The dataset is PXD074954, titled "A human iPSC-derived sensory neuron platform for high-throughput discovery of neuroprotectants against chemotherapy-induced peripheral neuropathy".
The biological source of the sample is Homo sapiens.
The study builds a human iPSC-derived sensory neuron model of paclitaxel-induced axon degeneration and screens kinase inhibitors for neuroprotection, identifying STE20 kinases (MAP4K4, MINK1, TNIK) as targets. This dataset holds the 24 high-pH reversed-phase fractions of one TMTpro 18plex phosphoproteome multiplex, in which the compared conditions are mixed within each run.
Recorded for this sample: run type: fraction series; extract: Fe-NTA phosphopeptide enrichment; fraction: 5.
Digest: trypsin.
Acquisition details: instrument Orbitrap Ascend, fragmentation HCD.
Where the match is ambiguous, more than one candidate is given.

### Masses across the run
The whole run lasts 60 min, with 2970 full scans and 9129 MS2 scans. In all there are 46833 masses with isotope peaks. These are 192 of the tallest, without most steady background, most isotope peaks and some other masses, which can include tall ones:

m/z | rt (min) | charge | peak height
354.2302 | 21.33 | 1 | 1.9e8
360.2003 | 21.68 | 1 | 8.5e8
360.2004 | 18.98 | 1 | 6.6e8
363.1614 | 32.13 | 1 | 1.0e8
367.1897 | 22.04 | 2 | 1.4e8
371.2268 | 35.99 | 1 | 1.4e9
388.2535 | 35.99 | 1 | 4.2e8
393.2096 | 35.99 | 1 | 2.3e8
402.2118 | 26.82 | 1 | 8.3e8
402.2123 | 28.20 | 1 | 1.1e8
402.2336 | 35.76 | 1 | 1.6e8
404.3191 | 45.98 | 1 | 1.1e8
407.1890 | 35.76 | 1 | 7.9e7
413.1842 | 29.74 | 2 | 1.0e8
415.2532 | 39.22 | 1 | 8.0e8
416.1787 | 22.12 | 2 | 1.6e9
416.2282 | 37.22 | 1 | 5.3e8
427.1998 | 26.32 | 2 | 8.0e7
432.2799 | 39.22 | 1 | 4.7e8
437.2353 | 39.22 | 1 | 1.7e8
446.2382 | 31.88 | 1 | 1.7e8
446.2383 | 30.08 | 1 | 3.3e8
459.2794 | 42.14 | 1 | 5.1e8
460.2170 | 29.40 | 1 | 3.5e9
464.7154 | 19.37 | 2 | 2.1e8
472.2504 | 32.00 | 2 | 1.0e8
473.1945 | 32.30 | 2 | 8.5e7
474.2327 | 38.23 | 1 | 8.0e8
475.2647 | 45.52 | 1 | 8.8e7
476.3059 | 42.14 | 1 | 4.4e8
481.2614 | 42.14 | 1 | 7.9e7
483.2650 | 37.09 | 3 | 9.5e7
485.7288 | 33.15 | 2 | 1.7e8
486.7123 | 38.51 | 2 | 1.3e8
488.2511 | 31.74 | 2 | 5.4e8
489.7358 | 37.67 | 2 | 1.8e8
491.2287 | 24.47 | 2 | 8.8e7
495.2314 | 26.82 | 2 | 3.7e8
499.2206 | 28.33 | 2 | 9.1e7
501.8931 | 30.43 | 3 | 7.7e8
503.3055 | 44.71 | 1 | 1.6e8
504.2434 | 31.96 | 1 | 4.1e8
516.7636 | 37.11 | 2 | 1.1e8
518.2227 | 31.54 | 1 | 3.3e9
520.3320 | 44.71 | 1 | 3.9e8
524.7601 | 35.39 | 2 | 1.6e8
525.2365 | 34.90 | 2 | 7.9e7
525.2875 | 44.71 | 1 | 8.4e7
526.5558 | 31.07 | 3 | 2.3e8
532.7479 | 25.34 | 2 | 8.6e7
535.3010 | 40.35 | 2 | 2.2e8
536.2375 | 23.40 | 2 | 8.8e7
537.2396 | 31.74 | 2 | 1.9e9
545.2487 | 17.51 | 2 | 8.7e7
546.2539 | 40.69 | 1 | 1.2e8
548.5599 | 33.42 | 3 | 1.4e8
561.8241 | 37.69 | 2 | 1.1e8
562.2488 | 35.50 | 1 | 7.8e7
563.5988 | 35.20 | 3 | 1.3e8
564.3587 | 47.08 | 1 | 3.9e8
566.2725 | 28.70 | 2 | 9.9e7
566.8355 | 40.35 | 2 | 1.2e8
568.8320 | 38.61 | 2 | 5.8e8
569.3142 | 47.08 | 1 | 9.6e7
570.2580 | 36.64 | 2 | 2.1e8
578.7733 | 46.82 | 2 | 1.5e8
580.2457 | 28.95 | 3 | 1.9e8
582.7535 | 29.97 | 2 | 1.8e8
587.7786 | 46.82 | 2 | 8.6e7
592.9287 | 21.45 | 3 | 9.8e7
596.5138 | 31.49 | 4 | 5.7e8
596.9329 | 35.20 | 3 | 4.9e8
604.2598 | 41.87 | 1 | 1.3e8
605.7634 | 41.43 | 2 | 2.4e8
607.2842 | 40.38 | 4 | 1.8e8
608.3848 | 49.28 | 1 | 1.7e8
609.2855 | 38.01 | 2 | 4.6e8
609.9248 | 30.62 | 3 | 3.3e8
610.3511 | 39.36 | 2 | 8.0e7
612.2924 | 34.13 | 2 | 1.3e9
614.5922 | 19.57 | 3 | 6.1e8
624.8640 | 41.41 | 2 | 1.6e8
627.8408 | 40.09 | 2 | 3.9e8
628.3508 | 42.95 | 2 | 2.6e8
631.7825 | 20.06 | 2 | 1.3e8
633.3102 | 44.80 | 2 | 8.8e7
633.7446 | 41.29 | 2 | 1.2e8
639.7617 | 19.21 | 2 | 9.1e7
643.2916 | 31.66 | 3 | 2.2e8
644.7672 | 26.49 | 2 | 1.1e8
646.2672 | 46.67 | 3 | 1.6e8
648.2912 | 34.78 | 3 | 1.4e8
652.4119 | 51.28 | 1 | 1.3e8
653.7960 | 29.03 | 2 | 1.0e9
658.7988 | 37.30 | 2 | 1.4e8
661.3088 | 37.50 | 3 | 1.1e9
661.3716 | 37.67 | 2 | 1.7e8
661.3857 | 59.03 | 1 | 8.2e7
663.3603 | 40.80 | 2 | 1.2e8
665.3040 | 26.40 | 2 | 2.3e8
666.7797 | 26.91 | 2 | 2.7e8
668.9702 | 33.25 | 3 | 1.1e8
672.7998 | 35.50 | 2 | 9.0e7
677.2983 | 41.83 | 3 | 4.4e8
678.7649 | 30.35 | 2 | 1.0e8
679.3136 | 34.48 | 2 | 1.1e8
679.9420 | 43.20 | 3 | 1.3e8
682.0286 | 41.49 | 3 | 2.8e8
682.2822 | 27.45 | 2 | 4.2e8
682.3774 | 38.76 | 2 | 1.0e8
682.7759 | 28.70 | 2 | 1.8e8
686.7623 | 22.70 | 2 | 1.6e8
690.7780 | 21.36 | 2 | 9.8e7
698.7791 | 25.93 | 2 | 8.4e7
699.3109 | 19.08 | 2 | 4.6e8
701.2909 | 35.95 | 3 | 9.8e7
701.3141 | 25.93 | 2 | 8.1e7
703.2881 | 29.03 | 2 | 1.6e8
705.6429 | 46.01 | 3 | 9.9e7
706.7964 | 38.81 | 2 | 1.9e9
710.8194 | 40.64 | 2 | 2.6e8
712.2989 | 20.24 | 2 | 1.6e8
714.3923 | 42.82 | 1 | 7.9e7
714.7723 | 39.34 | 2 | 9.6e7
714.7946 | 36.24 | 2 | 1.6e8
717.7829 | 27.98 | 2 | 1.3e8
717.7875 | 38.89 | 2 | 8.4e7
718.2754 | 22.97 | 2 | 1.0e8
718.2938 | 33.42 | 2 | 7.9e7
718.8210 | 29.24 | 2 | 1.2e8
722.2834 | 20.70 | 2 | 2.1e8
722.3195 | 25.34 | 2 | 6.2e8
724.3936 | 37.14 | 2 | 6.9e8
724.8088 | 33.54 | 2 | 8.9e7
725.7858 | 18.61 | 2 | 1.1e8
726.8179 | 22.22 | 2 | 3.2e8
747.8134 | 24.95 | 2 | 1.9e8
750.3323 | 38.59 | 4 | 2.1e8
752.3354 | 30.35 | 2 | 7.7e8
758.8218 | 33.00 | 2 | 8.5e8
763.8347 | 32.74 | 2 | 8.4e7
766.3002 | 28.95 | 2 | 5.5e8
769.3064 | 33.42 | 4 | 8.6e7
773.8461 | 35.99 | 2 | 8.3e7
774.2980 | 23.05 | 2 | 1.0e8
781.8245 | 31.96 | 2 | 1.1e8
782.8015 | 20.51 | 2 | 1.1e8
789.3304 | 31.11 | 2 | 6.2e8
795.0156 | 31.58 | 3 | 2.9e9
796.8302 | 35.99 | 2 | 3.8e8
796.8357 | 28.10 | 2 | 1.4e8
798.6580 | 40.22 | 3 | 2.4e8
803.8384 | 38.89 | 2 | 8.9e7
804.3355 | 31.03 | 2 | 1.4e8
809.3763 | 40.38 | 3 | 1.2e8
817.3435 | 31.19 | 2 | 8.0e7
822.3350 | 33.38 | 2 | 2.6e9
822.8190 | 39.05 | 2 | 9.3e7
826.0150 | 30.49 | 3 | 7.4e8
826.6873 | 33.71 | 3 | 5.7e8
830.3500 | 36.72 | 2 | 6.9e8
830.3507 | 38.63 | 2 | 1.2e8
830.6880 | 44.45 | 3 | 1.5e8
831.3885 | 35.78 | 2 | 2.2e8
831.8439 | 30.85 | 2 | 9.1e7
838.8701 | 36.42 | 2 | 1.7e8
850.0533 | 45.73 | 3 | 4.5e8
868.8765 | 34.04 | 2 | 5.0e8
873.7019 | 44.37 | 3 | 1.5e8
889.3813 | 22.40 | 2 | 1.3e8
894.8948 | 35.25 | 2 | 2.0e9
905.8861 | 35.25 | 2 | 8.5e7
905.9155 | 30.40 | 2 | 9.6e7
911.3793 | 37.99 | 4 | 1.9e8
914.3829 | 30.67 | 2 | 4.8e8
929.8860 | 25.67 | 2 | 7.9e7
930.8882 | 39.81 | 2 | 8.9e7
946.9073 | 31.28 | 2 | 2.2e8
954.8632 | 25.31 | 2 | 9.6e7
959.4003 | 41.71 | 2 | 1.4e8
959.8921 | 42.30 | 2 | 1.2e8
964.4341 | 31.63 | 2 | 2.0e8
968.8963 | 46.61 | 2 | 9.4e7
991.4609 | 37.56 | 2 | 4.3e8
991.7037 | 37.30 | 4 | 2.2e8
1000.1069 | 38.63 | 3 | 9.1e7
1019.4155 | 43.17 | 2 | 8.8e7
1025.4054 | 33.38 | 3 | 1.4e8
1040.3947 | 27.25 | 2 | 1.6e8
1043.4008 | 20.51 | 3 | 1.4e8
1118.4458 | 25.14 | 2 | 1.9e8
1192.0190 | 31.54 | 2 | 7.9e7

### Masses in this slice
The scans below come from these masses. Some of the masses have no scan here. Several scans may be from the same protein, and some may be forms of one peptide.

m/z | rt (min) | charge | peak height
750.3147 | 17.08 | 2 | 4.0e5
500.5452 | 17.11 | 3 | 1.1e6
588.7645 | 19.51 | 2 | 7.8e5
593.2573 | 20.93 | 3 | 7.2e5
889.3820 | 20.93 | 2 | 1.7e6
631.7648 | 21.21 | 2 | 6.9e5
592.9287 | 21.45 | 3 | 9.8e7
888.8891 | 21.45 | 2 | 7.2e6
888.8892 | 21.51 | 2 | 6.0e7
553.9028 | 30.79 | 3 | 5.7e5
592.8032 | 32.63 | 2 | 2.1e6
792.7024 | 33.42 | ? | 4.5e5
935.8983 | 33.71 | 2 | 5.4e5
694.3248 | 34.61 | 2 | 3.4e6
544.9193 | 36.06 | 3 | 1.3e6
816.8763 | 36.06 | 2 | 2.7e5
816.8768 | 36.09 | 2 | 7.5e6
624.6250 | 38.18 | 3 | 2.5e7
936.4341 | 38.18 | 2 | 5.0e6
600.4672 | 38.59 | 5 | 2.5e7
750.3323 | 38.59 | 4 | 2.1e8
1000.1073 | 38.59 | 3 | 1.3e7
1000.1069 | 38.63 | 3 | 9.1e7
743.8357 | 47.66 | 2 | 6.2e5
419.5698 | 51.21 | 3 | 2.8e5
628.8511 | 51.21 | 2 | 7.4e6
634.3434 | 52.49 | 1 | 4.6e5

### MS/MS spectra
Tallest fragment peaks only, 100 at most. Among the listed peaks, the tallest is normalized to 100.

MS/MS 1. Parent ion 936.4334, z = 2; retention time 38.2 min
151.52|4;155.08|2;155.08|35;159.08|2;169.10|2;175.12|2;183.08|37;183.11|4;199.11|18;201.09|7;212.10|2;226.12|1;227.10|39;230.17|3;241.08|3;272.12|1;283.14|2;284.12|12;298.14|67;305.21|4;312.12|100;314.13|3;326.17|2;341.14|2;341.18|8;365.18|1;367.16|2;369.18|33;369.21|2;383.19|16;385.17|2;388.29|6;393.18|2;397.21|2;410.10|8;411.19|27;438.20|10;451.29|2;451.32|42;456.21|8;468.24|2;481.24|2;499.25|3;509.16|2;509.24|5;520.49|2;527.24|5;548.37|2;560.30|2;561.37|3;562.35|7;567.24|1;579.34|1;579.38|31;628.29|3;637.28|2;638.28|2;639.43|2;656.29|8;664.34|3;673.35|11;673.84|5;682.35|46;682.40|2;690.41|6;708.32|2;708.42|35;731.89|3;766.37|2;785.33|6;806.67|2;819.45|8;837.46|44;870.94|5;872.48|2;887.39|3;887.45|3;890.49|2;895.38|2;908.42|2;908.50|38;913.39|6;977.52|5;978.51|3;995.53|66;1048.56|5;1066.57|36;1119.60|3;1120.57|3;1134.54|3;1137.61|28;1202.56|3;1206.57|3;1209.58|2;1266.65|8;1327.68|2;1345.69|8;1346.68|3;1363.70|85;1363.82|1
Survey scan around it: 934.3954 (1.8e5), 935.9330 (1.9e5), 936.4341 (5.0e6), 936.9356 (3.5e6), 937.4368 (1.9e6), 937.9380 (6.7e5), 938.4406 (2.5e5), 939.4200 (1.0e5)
Peaks accounted for:
451.32,y1
579.38,y2
708.42,y3
837.46,y4
908.50,y5
995.53,y6
1066.57,y7
1137.61,y8
1266.65,y9
1363.70,y10
682.35,y10^2+
731.89,y11^2+
410.10,b3
509.16,b4
561.37,y2-H2O
562.35,y2-NH3
690.41,y3-H2O
819.45,y4-H2O
890.49,y5-H2O
977.52,y6-H2O
978.51,y6-NH3
1048.56,y7-H2O
1119.60,y8-H2O
1120.57,y8-NH3
560.30,y8-H2O^2+
1345.69,y10-H2O
1346.68,y10-NH3
673.35,y10-H2O^2+
673.84,y10-NH3^2+
183.08,b2-H3PO4
312.12,b3-H3PO4
411.19,b4-H3PO4
637.28,b6-H3PO4
708.32,b7-H3PO4
159.08,internal AS
199.11,internal PE-CO
201.09,internal AE
227.10,internal PE
272.12,internal EAA
298.14,internal PEA
326.17,internal EVP
369.18,internal PEAA
397.21,internal AEVP
456.21,internal PEAAS
527.24,internal PEAASA
305.21,intact tag
Peptide matches:
- (ac)-S(ph)AEVPEAASAEEQK(tmtpro) - 99%
From: cAMP-regulated phosphoprotein 19 (ARPP19, P56211)

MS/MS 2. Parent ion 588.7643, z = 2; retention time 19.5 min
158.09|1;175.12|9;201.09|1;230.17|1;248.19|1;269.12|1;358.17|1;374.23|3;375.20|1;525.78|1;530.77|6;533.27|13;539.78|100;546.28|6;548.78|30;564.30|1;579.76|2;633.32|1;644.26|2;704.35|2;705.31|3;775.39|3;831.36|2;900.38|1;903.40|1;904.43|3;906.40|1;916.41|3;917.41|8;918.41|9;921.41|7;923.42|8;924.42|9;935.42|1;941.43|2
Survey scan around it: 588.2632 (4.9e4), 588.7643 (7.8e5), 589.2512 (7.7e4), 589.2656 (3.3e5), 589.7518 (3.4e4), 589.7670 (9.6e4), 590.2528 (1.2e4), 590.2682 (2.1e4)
Peaks accounted for:
175.12,y1
375.20,y3
533.27,y5
705.31,y7
644.26,b3
158.09,y1-NH3
358.17,y3-NH3
546.28,b3-H3PO4
633.32,b4-H3PO4
704.35,b5-H3PO4
775.39,b6-H3PO4
904.43,b7-H3PO4
539.78,p-H3PO4^2+
579.76,p-H2O^2+
201.09,internal AE
Peptide matches:
- (tmtpro)-S(ph)GDSAAER - 99%
From: Regulator of nonsense transcripts 3B (UPF3B, Q9BZI7)

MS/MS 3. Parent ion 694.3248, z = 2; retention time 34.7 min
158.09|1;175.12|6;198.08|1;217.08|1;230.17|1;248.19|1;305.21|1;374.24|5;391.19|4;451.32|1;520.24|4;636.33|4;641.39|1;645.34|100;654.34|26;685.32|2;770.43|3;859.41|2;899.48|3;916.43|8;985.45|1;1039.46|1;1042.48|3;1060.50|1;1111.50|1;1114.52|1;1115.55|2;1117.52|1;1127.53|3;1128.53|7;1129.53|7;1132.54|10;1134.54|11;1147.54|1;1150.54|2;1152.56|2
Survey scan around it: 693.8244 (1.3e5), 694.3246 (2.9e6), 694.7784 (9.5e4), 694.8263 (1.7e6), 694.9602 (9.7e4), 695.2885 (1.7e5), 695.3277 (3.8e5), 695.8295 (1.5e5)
Peaks accounted for:
175.12,y1
391.19,y3
520.24,y4
859.41,y7
916.43,y8
158.09,y1-NH3
641.39,b4-H3PO4
770.43,b5-H3PO4
899.48,b6-H3PO4
1115.55,b8-H3PO4
645.34,p-H3PO4^2+
685.32,p-H2O^2+
217.08,internal ES
305.21,intact tag
Peptide matches:
- (tmtpro)-S(ph)GPLEESER - 99%
From: Coiled-coil domain-containing protein 9 (CCDC9, Q9Y3X0)

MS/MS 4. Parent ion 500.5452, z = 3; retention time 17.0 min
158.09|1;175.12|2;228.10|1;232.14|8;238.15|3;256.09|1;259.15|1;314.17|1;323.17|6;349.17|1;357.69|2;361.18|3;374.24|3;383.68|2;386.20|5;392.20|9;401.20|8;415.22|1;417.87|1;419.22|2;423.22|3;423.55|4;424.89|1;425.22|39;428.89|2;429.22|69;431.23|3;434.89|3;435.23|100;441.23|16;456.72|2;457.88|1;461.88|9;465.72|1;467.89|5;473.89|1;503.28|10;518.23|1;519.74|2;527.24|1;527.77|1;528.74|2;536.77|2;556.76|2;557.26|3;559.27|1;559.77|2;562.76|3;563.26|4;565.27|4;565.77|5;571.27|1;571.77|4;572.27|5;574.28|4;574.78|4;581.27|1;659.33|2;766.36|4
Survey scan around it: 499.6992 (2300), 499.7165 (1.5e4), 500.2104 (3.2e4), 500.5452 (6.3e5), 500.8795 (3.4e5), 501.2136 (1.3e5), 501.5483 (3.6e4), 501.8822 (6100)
Peaks accounted for:
175.12,y1
232.14,y2
361.18,y3
259.15,y4^2+
323.17,y5^2+
158.09,y1-NH3
314.17,y5-H2O^2+
357.69,y6-H3PO4^2+
401.20,y7-H3PO4^2+
465.72,y8-H3PO4^2+
503.28,b2-H3PO4
467.89,p-H3PO4^3+
Peptide matches:
- (tmtpro)-S(ph)ESS(ph)QREGR - 80%
- (tmtpro)-S(ph)ES(ph)SQREGR - 5%
These differ only in where the modification sits.
From: Serine/arginine-rich splicing factor 4 (SRSF4, Q08170)

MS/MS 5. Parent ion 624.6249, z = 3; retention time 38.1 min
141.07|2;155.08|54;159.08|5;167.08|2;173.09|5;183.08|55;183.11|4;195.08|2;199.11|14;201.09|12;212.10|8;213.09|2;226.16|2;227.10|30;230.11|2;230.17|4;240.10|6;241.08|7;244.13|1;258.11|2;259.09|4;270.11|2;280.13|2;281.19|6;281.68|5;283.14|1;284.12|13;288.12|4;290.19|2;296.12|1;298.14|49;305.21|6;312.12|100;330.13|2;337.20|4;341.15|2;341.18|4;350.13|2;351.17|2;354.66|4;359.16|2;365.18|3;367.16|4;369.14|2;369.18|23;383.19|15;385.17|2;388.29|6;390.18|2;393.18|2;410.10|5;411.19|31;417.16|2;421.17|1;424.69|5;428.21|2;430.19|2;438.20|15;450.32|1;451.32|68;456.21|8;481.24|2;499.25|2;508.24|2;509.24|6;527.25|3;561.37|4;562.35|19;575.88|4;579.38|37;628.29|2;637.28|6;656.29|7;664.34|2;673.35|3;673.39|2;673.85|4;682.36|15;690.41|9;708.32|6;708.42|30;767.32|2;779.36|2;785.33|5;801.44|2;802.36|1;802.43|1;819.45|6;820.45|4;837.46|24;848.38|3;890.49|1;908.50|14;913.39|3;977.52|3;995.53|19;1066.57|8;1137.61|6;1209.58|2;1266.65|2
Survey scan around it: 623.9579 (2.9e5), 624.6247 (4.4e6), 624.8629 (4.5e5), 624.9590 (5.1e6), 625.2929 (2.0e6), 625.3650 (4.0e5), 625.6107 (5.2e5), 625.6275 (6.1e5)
The same neutral mass as scan 1, at another charge and at about the same time. Recurring here: that scan's y3, y4, y5, y6, y7, y8, y9 and y10^2+.
Peaks accounted for:
451.32,y1
226.16,y1^2+
579.38,y2
290.19,y2^2+
708.42,y3
837.46,y4
908.50,y5
995.53,y6
1066.57,y7
1137.61,y8
1266.65,y9
682.36,y10^2+
410.10,b3
561.37,y2-H2O
562.35,y2-NH3
281.68,y2-NH3^2+
690.41,y3-H2O
819.45,y4-H2O
890.49,y5-H2O
977.52,y6-H2O
673.35,y10-H2O^2+
183.08,b2-H3PO4
312.12,b3-H3PO4
411.19,b4-H3PO4
508.24,b5-H3PO4
637.28,b6-H3PO4
708.32,b7-H3PO4
779.36,b8-H3PO4
141.07,internal AS-H2O
159.08,internal AS
173.09,internal AE-CO
199.11,internal PE-CO
201.09,internal AE
212.10,internal AAS-H2O
227.10,internal PE
230.11,internal AAS
240.10,internal EQ-H2O
241.08,internal EE-H2O
258.11,internal EQ
259.09,internal EE
270.11,internal SAE-H2O
280.13,internal PEA-H2O
288.12,internal SAE
298.14,internal PEA
330.13,internal AEE
359.16,internal EAAS
369.18,internal PEAA
417.16,internal SAEE
456.21,internal PEAAS
527.25,internal PEAASA
305.21,intact tag
673.85,y10-H2O^2+ iso1
Peptide matches:
- (ac)-S(ph)AEVPEAASAEEQK(tmtpro) - 99%
From: cAMP-regulated phosphoprotein 19 (ARPP19, P56211)

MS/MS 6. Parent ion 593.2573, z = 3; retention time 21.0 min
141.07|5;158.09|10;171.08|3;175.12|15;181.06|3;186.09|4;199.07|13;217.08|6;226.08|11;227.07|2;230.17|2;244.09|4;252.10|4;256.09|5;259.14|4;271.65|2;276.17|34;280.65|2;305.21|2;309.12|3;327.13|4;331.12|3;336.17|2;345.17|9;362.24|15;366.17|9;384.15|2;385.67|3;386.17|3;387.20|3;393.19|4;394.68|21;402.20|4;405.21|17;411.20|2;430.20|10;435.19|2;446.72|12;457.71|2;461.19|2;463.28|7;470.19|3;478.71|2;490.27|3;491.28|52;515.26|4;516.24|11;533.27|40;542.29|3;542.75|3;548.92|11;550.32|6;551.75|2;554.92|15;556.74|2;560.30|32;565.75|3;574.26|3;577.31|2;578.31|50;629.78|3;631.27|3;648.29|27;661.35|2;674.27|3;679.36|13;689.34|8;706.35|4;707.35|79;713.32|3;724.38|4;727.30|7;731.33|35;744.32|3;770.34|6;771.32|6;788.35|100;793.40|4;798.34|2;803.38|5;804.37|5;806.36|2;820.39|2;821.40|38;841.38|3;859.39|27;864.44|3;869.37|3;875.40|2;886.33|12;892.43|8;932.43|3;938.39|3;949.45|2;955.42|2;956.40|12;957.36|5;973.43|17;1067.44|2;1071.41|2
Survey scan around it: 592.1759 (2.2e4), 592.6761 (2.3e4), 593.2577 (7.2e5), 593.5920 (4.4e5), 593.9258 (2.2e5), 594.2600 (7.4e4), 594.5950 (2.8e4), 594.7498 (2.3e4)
Peaks accounted for:
175.12,y1
276.17,y2
405.21,y3
533.27,y4
648.29,y5
886.33,y7
1071.41,y9
362.24,b1
491.28,b2
578.31,b3
707.35,b4
821.40,b5
892.43,b6
949.45,b7
158.09,y1-NH3
259.14,y2-NH3
387.20,y3-H2O
515.26,y4-H2O
516.24,y4-NH3
631.27,y5-NH3
731.33,y6-H3PO4
366.17,y6-H3PO4^2+
788.35,y7-H3PO4
394.68,y7-H3PO4^2+
859.39,y8-H3PO4
430.20,y8-H3PO4^2+
973.43,y9-H3PO4
560.30,b3-H2O
689.34,b4-H2O
803.38,b5-H2O
804.37,b5-NH3
875.40,b6-NH3
932.43,b7-NH3
463.28,a2
550.32,a3
679.36,a4
793.40,a5
864.44,a6
186.09,internal NA
199.07,internal ES-H2O
217.08,internal ES
226.08,internal EN-H2O
244.09,internal EN
331.12,internal SEN
305.21,intact tag
Peptide matches:
- (tmtpro)-GESENAGT(ph)N(deam)QETR - 90%
From: Serine/arginine-rich splicing factor 4 (SRSF4, Q08170)

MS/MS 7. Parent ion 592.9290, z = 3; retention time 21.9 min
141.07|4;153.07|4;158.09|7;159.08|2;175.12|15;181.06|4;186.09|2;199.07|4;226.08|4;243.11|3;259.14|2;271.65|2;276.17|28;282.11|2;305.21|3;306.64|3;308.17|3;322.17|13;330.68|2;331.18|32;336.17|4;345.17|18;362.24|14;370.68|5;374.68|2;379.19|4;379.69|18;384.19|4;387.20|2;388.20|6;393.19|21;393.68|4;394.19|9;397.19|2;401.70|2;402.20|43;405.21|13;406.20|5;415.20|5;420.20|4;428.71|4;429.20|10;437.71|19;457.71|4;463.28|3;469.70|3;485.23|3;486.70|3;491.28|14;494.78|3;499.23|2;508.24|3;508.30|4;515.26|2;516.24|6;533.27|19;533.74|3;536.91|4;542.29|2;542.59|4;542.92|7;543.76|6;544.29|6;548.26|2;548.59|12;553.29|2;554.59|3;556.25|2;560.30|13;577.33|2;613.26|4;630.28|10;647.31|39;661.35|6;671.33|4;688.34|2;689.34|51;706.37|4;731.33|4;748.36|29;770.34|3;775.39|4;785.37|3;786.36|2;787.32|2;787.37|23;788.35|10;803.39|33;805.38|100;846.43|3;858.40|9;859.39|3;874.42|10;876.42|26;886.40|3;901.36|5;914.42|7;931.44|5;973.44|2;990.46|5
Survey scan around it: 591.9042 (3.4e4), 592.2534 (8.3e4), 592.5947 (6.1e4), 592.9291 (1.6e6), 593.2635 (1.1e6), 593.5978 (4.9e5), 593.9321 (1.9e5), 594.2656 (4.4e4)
Against scan 6, the neutral mass is about 0.98 Da lighter. The peaks in common include that scan's b1, b2, y1, y2, y3 and y4. Moved by the same mass: that scan's y5 to 647.31.
Peaks accounted for:
175.12,y1
276.17,y2
405.21,y3
533.27,y4
647.31,y5
748.36,y6
374.68,y6^2+
805.38,y7
876.42,y8
990.46,y9
362.24,b1
491.28,b2
787.32,b4
901.36,b5
158.09,y1-NH3
259.14,y2-NH3
387.20,y3-H2O
515.26,y4-H2O
516.24,y4-NH3
731.33,y6-NH3
787.37,y7-H2O
788.35,y7-NH3
394.19,y7-H2O^2+
858.40,y8-H2O
859.39,y8-NH3
973.44,y9-NH3
560.30,b3-H3PO4
689.34,b4-H3PO4
803.39,b5-H3PO4
874.42,b6-H3PO4
931.44,b7-H3PO4
463.28,a2
630.28,a3
141.07,internal GT-H2O
159.08,internal GT
186.09,internal NA
243.11,internal NQ
305.21,intact tag
Peptide matches:
- (tmtpro)-GES(ph)ENAGTNQETR - 99%
From: Serine/arginine-rich splicing factor 4 (SRSF4, Q08170)

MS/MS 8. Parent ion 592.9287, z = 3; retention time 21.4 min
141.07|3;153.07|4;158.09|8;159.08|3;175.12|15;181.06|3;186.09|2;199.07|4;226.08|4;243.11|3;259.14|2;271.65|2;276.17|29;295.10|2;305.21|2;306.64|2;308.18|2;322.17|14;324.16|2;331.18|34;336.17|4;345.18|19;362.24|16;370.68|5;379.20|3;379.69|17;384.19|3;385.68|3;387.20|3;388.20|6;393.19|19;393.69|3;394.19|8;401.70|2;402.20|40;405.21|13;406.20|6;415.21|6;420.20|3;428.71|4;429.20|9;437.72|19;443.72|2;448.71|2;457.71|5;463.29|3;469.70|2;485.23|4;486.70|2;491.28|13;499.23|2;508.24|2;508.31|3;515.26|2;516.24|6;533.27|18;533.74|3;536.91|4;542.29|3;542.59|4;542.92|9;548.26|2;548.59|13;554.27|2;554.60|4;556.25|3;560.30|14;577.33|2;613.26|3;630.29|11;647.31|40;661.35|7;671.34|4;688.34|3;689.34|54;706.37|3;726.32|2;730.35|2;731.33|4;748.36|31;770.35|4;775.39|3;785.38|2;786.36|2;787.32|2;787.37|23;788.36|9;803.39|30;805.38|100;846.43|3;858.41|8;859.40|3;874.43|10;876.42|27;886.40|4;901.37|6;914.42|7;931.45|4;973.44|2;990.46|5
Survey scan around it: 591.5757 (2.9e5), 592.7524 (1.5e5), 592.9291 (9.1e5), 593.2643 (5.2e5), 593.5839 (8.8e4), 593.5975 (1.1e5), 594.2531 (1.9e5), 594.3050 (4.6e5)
The same precursor as scan 7 and at about the same time. Recurring here: that scan's y2, y3, y4, y5, y6, y7, y8 and y9.
Peaks accounted for:
175.12,y1
276.17,y2
405.21,y3
533.27,y4
647.31,y5
324.16,y5^2+
748.36,y6
805.38,y7
876.42,y8
990.46,y9
362.24,b1
491.28,b2
787.32,b4
901.37,b5
158.09,y1-NH3
259.14,y2-NH3
387.20,y3-H2O
515.26,y4-H2O
516.24,y4-NH3
730.35,y6-H2O
731.33,y6-NH3
787.37,y7-H2O
788.36,y7-NH3
394.19,y7-H2O^2+
858.41,y8-H2O
859.40,y8-NH3
973.44,y9-NH3
560.30,b3-H3PO4
689.34,b4-H3PO4
803.39,b5-H3PO4
874.43,b6-H3PO4
931.45,b7-H3PO4
463.29,a2
630.29,a3
141.07,internal GT-H2O
159.08,internal GT
186.09,internal NA
243.11,internal NQ
305.21,intact tag
Peptide matches:
- (tmtpro)-GES(ph)ENAGTNQETR - 99%
From: Serine/arginine-rich splicing factor 4 (SRSF4, Q08170)

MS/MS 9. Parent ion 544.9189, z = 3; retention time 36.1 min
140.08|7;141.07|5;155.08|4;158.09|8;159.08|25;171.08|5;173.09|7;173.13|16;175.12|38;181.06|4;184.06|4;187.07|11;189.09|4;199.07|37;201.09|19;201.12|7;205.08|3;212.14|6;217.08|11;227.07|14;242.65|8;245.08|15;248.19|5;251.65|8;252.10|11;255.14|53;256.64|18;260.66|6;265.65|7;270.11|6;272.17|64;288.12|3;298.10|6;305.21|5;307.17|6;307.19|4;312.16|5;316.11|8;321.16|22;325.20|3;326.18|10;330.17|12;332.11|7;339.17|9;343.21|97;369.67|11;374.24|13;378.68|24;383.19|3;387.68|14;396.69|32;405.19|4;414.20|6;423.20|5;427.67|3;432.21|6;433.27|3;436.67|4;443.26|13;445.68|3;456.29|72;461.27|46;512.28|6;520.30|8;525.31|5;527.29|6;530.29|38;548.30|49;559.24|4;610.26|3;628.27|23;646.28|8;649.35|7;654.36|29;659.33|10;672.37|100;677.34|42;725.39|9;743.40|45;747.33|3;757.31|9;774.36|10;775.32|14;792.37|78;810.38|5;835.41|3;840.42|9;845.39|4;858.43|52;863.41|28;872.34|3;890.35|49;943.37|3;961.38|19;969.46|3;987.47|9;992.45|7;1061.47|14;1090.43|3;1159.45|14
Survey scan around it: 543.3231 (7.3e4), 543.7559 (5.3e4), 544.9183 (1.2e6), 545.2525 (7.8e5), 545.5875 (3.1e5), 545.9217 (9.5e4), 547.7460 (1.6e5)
Peaks accounted for:
175.12,y1
272.17,y2
343.21,y3
456.29,y4
672.37,y6
743.40,y7
858.43,y8
987.47,y9
559.24,b2
646.28,b3
775.32,b4
890.35,b5
961.38,b6
1090.43,b7
158.09,y1-NH3
255.14,y2-NH3
325.20,y3-H2O
326.18,y3-NH3
525.31,y5-H2O
654.36,y6-H2O
725.39,y7-H2O
840.42,y8-H2O
969.46,y9-H2O
461.27,b2-H3PO4
548.30,b3-H3PO4
628.27,b3-H2O
677.34,b4-H3PO4
757.31,b4-H2O
792.37,b5-H3PO4
872.34,b5-H2O
863.41,b6-H3PO4
943.37,b6-H2O
992.45,b7-H3PO4
1159.45,b8-H2O
747.33,a4
159.08,internal DA-CO
173.09,internal AE-CO
173.13,internal SL-CO
187.07,internal DA
189.09,internal SE-CO
199.07,internal SE-H2O
201.09,internal AE
201.12,internal SL
217.08,internal SE
227.07,internal ED-H2O
245.08,internal ED
270.11,internal AES-H2O
288.12,internal AES
298.10,internal EDA-H2O
316.11,internal EDA
332.11,internal SED
305.21,intact tag
Peptide matches:
- (tmtpro)-S(ph)SSEDAESLAPR - 95%
- (tmtpro)-SS(ph)SEDAESLAPR - 5%
These differ only in where the modification sits.
From: La-related protein 7 (LARP7, Q4G0J3)

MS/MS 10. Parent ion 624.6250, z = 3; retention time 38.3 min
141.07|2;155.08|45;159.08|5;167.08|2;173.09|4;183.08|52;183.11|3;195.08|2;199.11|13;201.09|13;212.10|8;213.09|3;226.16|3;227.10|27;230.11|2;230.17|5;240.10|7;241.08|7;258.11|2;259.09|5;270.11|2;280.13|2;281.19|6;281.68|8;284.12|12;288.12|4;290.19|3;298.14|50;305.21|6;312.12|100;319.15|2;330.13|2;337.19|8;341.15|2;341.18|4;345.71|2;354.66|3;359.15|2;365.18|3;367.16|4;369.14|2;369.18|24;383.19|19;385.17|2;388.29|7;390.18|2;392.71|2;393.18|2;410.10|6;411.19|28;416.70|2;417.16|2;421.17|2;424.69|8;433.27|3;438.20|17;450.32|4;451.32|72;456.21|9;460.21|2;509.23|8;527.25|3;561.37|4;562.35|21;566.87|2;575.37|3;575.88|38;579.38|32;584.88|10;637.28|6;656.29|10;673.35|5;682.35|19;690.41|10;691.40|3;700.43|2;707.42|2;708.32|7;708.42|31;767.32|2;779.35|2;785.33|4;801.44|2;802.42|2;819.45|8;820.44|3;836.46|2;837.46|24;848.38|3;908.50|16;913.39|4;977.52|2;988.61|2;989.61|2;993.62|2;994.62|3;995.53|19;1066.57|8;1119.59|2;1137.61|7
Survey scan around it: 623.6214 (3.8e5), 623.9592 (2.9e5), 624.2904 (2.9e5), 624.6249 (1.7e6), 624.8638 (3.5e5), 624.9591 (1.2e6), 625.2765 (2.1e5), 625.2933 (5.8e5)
The same precursor as scan 5 and at about the same time. Recurring here: that scan's y2^2+, y3, y4, y5, y6, y7, y8 and y10^2+.
Peaks accounted for:
451.32,y1
226.16,y1^2+
579.38,y2
290.19,y2^2+
708.42,y3
837.46,y4
908.50,y5
995.53,y6
1066.57,y7
1137.61,y8
682.35,y10^2+
410.10,b3
561.37,y2-H2O
562.35,y2-NH3
281.68,y2-NH3^2+
690.41,y3-H2O
691.40,y3-NH3
345.71,y3-H2O^2+
819.45,y4-H2O
820.44,y4-NH3
977.52,y6-H2O
1119.59,y8-H2O
673.35,y10-H2O^2+
183.08,b2-H3PO4
312.12,b3-H3PO4
411.19,b4-H3PO4
637.28,b6-H3PO4
708.32,b7-H3PO4
779.35,b8-H3PO4
141.07,internal AS-H2O
159.08,internal AS
173.09,internal AE-CO
199.11,internal PE-CO
201.09,internal AE
212.10,internal AAS-H2O
227.10,internal PE
230.11,internal AAS
240.10,internal EQ-H2O
241.08,internal EE-H2O
258.11,internal EQ
259.09,internal EE
270.11,internal SAE-H2O
280.13,internal PEA-H2O
288.12,internal SAE
298.14,internal PEA
330.13,internal AEE
359.15,internal EAAS
369.18,internal PEAA
417.16,internal SAEE
456.21,internal PEAAS
527.25,internal PEAASA
305.21,intact tag
Peptide matches:
- (ac)-S(ph)AEVPEAASAEEQK(tmtpro) - 99%
From: cAMP-regulated phosphoprotein 19 (ARPP19, P56211)

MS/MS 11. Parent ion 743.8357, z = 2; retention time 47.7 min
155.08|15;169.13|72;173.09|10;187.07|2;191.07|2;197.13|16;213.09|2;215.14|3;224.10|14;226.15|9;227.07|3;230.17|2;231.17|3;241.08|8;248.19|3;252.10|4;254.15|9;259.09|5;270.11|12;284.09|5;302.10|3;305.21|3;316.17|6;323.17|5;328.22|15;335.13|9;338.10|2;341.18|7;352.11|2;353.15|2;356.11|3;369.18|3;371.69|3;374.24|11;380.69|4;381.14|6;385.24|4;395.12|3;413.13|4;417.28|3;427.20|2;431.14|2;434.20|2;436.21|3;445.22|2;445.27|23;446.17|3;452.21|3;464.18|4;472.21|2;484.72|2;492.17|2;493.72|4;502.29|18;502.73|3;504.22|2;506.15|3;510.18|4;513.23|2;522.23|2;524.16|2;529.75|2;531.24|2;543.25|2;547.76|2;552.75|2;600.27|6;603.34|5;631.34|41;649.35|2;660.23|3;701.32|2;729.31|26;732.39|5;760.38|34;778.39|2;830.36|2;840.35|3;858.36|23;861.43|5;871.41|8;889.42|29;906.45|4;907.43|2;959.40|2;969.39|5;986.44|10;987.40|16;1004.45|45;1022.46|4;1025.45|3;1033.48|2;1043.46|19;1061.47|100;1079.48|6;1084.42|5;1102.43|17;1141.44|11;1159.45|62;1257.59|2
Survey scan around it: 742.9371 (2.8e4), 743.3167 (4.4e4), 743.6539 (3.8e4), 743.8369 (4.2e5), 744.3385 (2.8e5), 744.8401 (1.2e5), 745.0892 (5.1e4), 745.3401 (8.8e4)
Peaks accounted for:
231.17,y2
328.22,y3
385.24,y4
472.21,b1
543.25,b2
600.27,b3
729.31,b4
858.36,b5
987.40,b6
1102.43,b7
1159.45,b8
445.27,b2-H3PO4
502.29,b3-H3PO4
631.34,b4-H3PO4
760.38,b5-H3PO4
840.35,b5-H2O
889.42,b6-H3PO4
969.39,b6-H2O
1004.45,b7-H3PO4
1084.42,b7-H2O
1061.47,b8-H3PO4
1141.44,b8-H2O
1257.59,b10-H3PO4
701.32,a4
830.36,a5
959.40,a6
155.08,internal GP
169.13,internal PV-CO
187.07,internal GE
197.13,internal PV
241.08,internal EE-H2O
254.15,internal GPV
259.09,internal EE
270.11,internal DGP
284.09,internal EDG-H2O
302.10,internal EDG
369.18,internal DGPV
431.14,internal EEDG
305.21,intact tag
Peptide matches:
- (tmtpro)-S(ph)AGEEEDGPVL - 99%
From: Isoform 3 of ADP-ribosylation factor-like protein 6-interacting protein 4 (ARL6IP4, Q66PJ3-3) (or a close relative)

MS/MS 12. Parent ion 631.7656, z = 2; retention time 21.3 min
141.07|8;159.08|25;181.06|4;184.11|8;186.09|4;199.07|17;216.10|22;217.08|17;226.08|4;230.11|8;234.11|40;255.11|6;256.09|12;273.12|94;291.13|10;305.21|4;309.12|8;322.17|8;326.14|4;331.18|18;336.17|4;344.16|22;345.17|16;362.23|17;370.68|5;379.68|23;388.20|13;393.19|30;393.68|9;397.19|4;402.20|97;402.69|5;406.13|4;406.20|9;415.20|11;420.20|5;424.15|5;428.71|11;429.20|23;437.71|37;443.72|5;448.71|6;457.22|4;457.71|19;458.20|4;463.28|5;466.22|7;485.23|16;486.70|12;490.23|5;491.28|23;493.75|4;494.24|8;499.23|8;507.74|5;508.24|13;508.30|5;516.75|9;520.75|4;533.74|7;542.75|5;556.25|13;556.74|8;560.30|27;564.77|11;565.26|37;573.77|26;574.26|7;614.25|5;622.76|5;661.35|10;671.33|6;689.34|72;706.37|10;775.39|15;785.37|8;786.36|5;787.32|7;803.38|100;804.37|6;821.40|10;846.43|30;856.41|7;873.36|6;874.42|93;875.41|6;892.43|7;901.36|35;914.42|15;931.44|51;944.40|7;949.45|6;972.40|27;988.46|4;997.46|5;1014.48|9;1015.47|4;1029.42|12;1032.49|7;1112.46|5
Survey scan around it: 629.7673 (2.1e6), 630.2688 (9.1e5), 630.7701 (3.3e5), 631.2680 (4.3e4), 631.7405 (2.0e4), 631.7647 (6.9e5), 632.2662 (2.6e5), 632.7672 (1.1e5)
Against scan 8, the neutral mass is about 514.25 Da lighter. Shared peaks include that scan's b1, b2, b4 and b5. Shifted by that mass: that scan's y6 to 234.11 (y2 here), y7 to 291.13 (y3 here).
Peaks accounted for:
234.11,y2
291.13,y3
362.23,b1
491.28,b2
787.32,b4
901.36,b5
972.40,b6
1029.42,b7
216.10,y2-H2O
217.08,y2-NH3
273.12,y3-H2O
344.16,y4-H2O
458.20,y5-H2O
560.30,b3-H3PO4
689.34,b4-H3PO4
803.38,b5-H3PO4
874.42,b6-H3PO4
931.44,b7-H3PO4
1032.49,b8-H3PO4
1112.46,b8-H2O
463.28,a2
873.36,a5
944.40,a6
622.76,p-H2O^2+
141.07,internal GT-H2O
159.08,internal GT
186.09,internal NA
230.11,internal AGT
305.21,intact tag
Peptide matches:
- (tmtpro)-GES(ph)ENAGTN - 99%
From: Serine/arginine-rich splicing factor 4 (SRSF4, Q08170)

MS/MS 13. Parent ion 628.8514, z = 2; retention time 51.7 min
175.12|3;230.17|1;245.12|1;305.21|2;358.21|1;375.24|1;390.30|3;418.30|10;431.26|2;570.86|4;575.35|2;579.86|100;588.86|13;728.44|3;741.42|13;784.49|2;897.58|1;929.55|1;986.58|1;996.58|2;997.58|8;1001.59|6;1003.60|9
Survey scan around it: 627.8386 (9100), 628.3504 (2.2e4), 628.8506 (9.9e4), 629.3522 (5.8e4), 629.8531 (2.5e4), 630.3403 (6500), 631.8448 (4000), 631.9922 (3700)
Peaks accounted for:
175.12,y1
375.24,y3
575.35,y5
418.30,b1
245.12,y2-NH3
358.21,y3-NH3
741.42,y7-H3PO4
784.49,b5-H3PO4
897.58,b6-H3PO4
390.30,a1
579.86,p-H3PO4^2+
305.21,intact tag
Peptide matches:
- (tmtpro)-IPS(ph)TVLSR - 98%
From: Lysophosphatidic acid receptor 3 (LPAR3, Q9UBY5)

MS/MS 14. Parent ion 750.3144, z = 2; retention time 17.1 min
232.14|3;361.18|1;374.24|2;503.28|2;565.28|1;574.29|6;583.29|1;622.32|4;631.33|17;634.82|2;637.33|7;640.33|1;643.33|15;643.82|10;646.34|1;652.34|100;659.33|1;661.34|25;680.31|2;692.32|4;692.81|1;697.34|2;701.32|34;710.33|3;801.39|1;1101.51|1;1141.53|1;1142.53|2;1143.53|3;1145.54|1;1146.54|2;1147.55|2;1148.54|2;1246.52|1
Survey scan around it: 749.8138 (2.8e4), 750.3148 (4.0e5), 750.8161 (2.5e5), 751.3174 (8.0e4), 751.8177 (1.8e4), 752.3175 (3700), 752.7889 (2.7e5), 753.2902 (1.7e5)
Peaks accounted for:
232.14,y2
361.18,y3
801.39,y7-H3PO4
503.28,b2-H3PO4
701.32,p-H3PO4^2+
Peptide matches:
- (tmtpro)-S(ph)ESS(ph)QREGR - 45%
- (tmtpro)-S(ph)ES(ph)SQREGR - 45%
These differ only in where the modification sits.
From: Serine/arginine-rich splicing factor 4 (SRSF4, Q08170)

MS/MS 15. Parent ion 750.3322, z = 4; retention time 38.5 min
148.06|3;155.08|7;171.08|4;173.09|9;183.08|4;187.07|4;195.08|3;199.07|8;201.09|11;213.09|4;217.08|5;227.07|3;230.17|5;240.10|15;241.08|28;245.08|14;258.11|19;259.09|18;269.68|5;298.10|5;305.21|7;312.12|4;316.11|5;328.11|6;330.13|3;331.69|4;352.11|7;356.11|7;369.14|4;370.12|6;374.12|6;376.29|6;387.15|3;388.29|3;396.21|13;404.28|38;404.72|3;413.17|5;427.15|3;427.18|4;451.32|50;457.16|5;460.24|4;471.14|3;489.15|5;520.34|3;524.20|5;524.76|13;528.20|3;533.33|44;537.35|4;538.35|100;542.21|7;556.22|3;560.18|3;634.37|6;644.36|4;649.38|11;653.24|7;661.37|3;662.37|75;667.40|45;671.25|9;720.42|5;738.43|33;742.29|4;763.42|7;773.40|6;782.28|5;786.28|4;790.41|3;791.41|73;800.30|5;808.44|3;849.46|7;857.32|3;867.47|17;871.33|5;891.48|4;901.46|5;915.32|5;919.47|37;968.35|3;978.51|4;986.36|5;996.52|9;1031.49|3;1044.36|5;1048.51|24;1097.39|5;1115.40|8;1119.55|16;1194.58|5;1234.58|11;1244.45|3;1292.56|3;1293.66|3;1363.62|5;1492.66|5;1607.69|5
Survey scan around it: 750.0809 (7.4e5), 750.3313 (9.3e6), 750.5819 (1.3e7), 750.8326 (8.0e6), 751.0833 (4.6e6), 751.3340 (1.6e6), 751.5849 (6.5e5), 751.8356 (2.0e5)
Peaks accounted for:
451.32,y1
538.35,y2
269.68,y2^2+
667.40,y3
738.43,y4
867.47,y5
996.52,y6
1292.56,y8
404.28,b1
533.33,b2
662.37,b3
791.41,b4
919.47,b5
1048.51,b6
1119.55,b7
1234.58,b8
1363.62,b9
1492.66,b10
1607.69,b11
520.34,y2-H2O
649.38,y3-H2O
720.42,y4-H2O
849.46,y5-H2O
978.51,y6-H2O
1194.58,y8-H3PO4
644.36,b3-H2O
773.40,b4-H2O
901.46,b5-H2O
1031.49,b6-NH3
376.29,a1
634.37,a3
763.42,a4
891.48,a5
173.09,internal EA-CO
183.08,internal EA-H2O
187.07,internal AD
199.07,internal ES-H2O
201.09,internal EA
217.08,internal ES
227.07,internal DE-H2O
240.10,internal EQ-H2O
241.08,internal EE-H2O
245.08,internal DE
258.11,internal EQ
259.09,internal EE
298.10,internal EAD-H2O
312.12,internal EEA-H2O
316.11,internal EAD
330.13,internal EEA
356.11,internal DEE-H2O
369.14,internal EEQ-H2O
374.12,internal DEE
387.15,internal EEQ
489.15,internal DEED
305.21,intact tag
Peptide matches:
- (tmtpro)-VEEEQEADEEDVS(ph)EEEAESK(tmtpro) - 99%
From: Thioredoxin-related transmembrane protein 1 (TMX1, Q9H3N1)

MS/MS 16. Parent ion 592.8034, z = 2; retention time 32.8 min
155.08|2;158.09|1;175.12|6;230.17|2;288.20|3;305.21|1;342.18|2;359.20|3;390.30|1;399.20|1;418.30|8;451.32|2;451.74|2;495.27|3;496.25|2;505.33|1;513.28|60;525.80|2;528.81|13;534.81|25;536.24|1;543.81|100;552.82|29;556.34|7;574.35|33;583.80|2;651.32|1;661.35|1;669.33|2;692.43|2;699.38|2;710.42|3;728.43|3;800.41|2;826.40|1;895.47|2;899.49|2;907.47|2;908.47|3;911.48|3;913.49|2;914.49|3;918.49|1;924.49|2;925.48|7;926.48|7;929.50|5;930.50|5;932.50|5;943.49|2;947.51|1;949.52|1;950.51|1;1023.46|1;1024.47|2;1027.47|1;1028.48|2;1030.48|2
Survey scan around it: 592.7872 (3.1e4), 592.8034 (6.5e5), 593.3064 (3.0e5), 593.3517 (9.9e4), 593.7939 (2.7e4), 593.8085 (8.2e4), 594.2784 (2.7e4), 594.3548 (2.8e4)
Peaks accounted for:
175.12,y1
359.20,y3
513.28,y5
418.30,b1
505.33,b2
826.40,b5
158.09,y1-NH3
342.18,y3-NH3
399.20,y4-NH3
495.27,y5-H2O
496.25,y5-NH3
669.33,y7-H3PO4
574.35,b3-H3PO4
728.43,b5-H3PO4
390.30,a1
543.81,p-H3PO4^2+
583.80,p-H2O^2+
155.08,internal PG
305.21,intact tag
Peptide matches:
- (tmtpro)-LSS(ph)PGPSR - 99%
From: Thioredoxin reductase 3 (TXNRD3, Q86VQ6)

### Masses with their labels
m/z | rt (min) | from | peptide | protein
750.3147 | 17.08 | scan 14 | (tmtpro)-S(ph)ESS(ph)QREGR (site uncertain) | SRSF4
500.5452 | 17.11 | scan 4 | (tmtpro)-S(ph)ESS(ph)QREGR (site uncertain) | SRSF4
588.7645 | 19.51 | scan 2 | (tmtpro)-S(ph)GDSAAER | UPF3B
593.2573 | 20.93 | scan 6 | (tmtpro)-GESENAGT(ph)N(deam)QETR | SRSF4
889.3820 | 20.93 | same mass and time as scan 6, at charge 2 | (tmtpro)-GESENAGT(ph)N(deam)QETR | SRSF4
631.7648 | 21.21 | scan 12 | (tmtpro)-GES(ph)ENAGTN | SRSF4
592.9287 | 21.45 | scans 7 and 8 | (tmtpro)-GES(ph)ENAGTNQETR | SRSF4
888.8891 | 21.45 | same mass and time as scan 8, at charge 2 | (tmtpro)-GES(ph)ENAGTNQETR | SRSF4
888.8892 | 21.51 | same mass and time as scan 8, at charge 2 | (tmtpro)-GES(ph)ENAGTNQETR | SRSF4
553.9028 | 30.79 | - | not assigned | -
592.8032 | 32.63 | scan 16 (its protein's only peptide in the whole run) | (tmtpro)-LSS(ph)PGPSR | TXNRD3 (rests on one peptide)
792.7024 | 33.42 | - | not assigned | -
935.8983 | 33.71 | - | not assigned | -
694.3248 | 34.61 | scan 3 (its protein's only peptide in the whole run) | (tmtpro)-S(ph)GPLEESER | CCDC9 (rests on one peptide)
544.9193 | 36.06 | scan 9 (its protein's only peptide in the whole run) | (tmtpro)-S(ph)SSEDAESLAPR (site uncertain) | LARP7 (rests on one peptide)
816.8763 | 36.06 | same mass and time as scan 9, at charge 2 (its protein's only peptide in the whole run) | (tmtpro)-S(ph)SSEDAESLAPR (site uncertain) | LARP7 (rests on one peptide)
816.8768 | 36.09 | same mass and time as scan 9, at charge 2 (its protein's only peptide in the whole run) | (tmtpro)-S(ph)SSEDAESLAPR (site uncertain) | LARP7 (rests on one peptide)
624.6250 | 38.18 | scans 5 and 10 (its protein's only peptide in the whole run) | (ac)-S(ph)AEVPEAASAEEQK(tmtpro) | ARPP19 (rests on one peptide)
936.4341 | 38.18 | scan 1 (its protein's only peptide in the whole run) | (ac)-S(ph)AEVPEAASAEEQK(tmtpro) | ARPP19 (rests on one peptide)
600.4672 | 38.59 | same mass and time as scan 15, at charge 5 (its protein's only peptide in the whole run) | (tmtpro)-VEEEQEADEEDVS(ph)EEEAESK(tmtpro) | TMX1 (rests on one peptide)
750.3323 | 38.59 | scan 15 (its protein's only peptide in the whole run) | (tmtpro)-VEEEQEADEEDVS(ph)EEEAESK(tmtpro) | TMX1 (rests on one peptide)
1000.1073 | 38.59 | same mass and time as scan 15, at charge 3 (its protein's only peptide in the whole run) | (tmtpro)-VEEEQEADEEDVS(ph)EEEAESK(tmtpro) | TMX1 (rests on one peptide)
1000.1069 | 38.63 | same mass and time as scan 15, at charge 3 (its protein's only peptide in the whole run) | (tmtpro)-VEEEQEADEEDVS(ph)EEEAESK(tmtpro) | TMX1 (rests on one peptide)
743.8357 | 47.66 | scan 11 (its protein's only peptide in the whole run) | (tmtpro)-S(ph)AGEEEDGPVL | ARL6IP4 (or a close relative) (rests on one peptide)
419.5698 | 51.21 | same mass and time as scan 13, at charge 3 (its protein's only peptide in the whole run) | (tmtpro)-IPS(ph)TVLSR | LPAR3 (rests on one peptide)
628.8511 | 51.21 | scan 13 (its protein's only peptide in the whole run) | (tmtpro)-IPS(ph)TVLSR | LPAR3 (rests on one peptide)
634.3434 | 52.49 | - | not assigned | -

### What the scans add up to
- Scans 4, 6, 7, 8, 12 and 14: 3 peptides of Serine/arginine-rich splicing factor 4 (SRSF4, Q08170). These scans cover residues 420-441 of its 494 residues.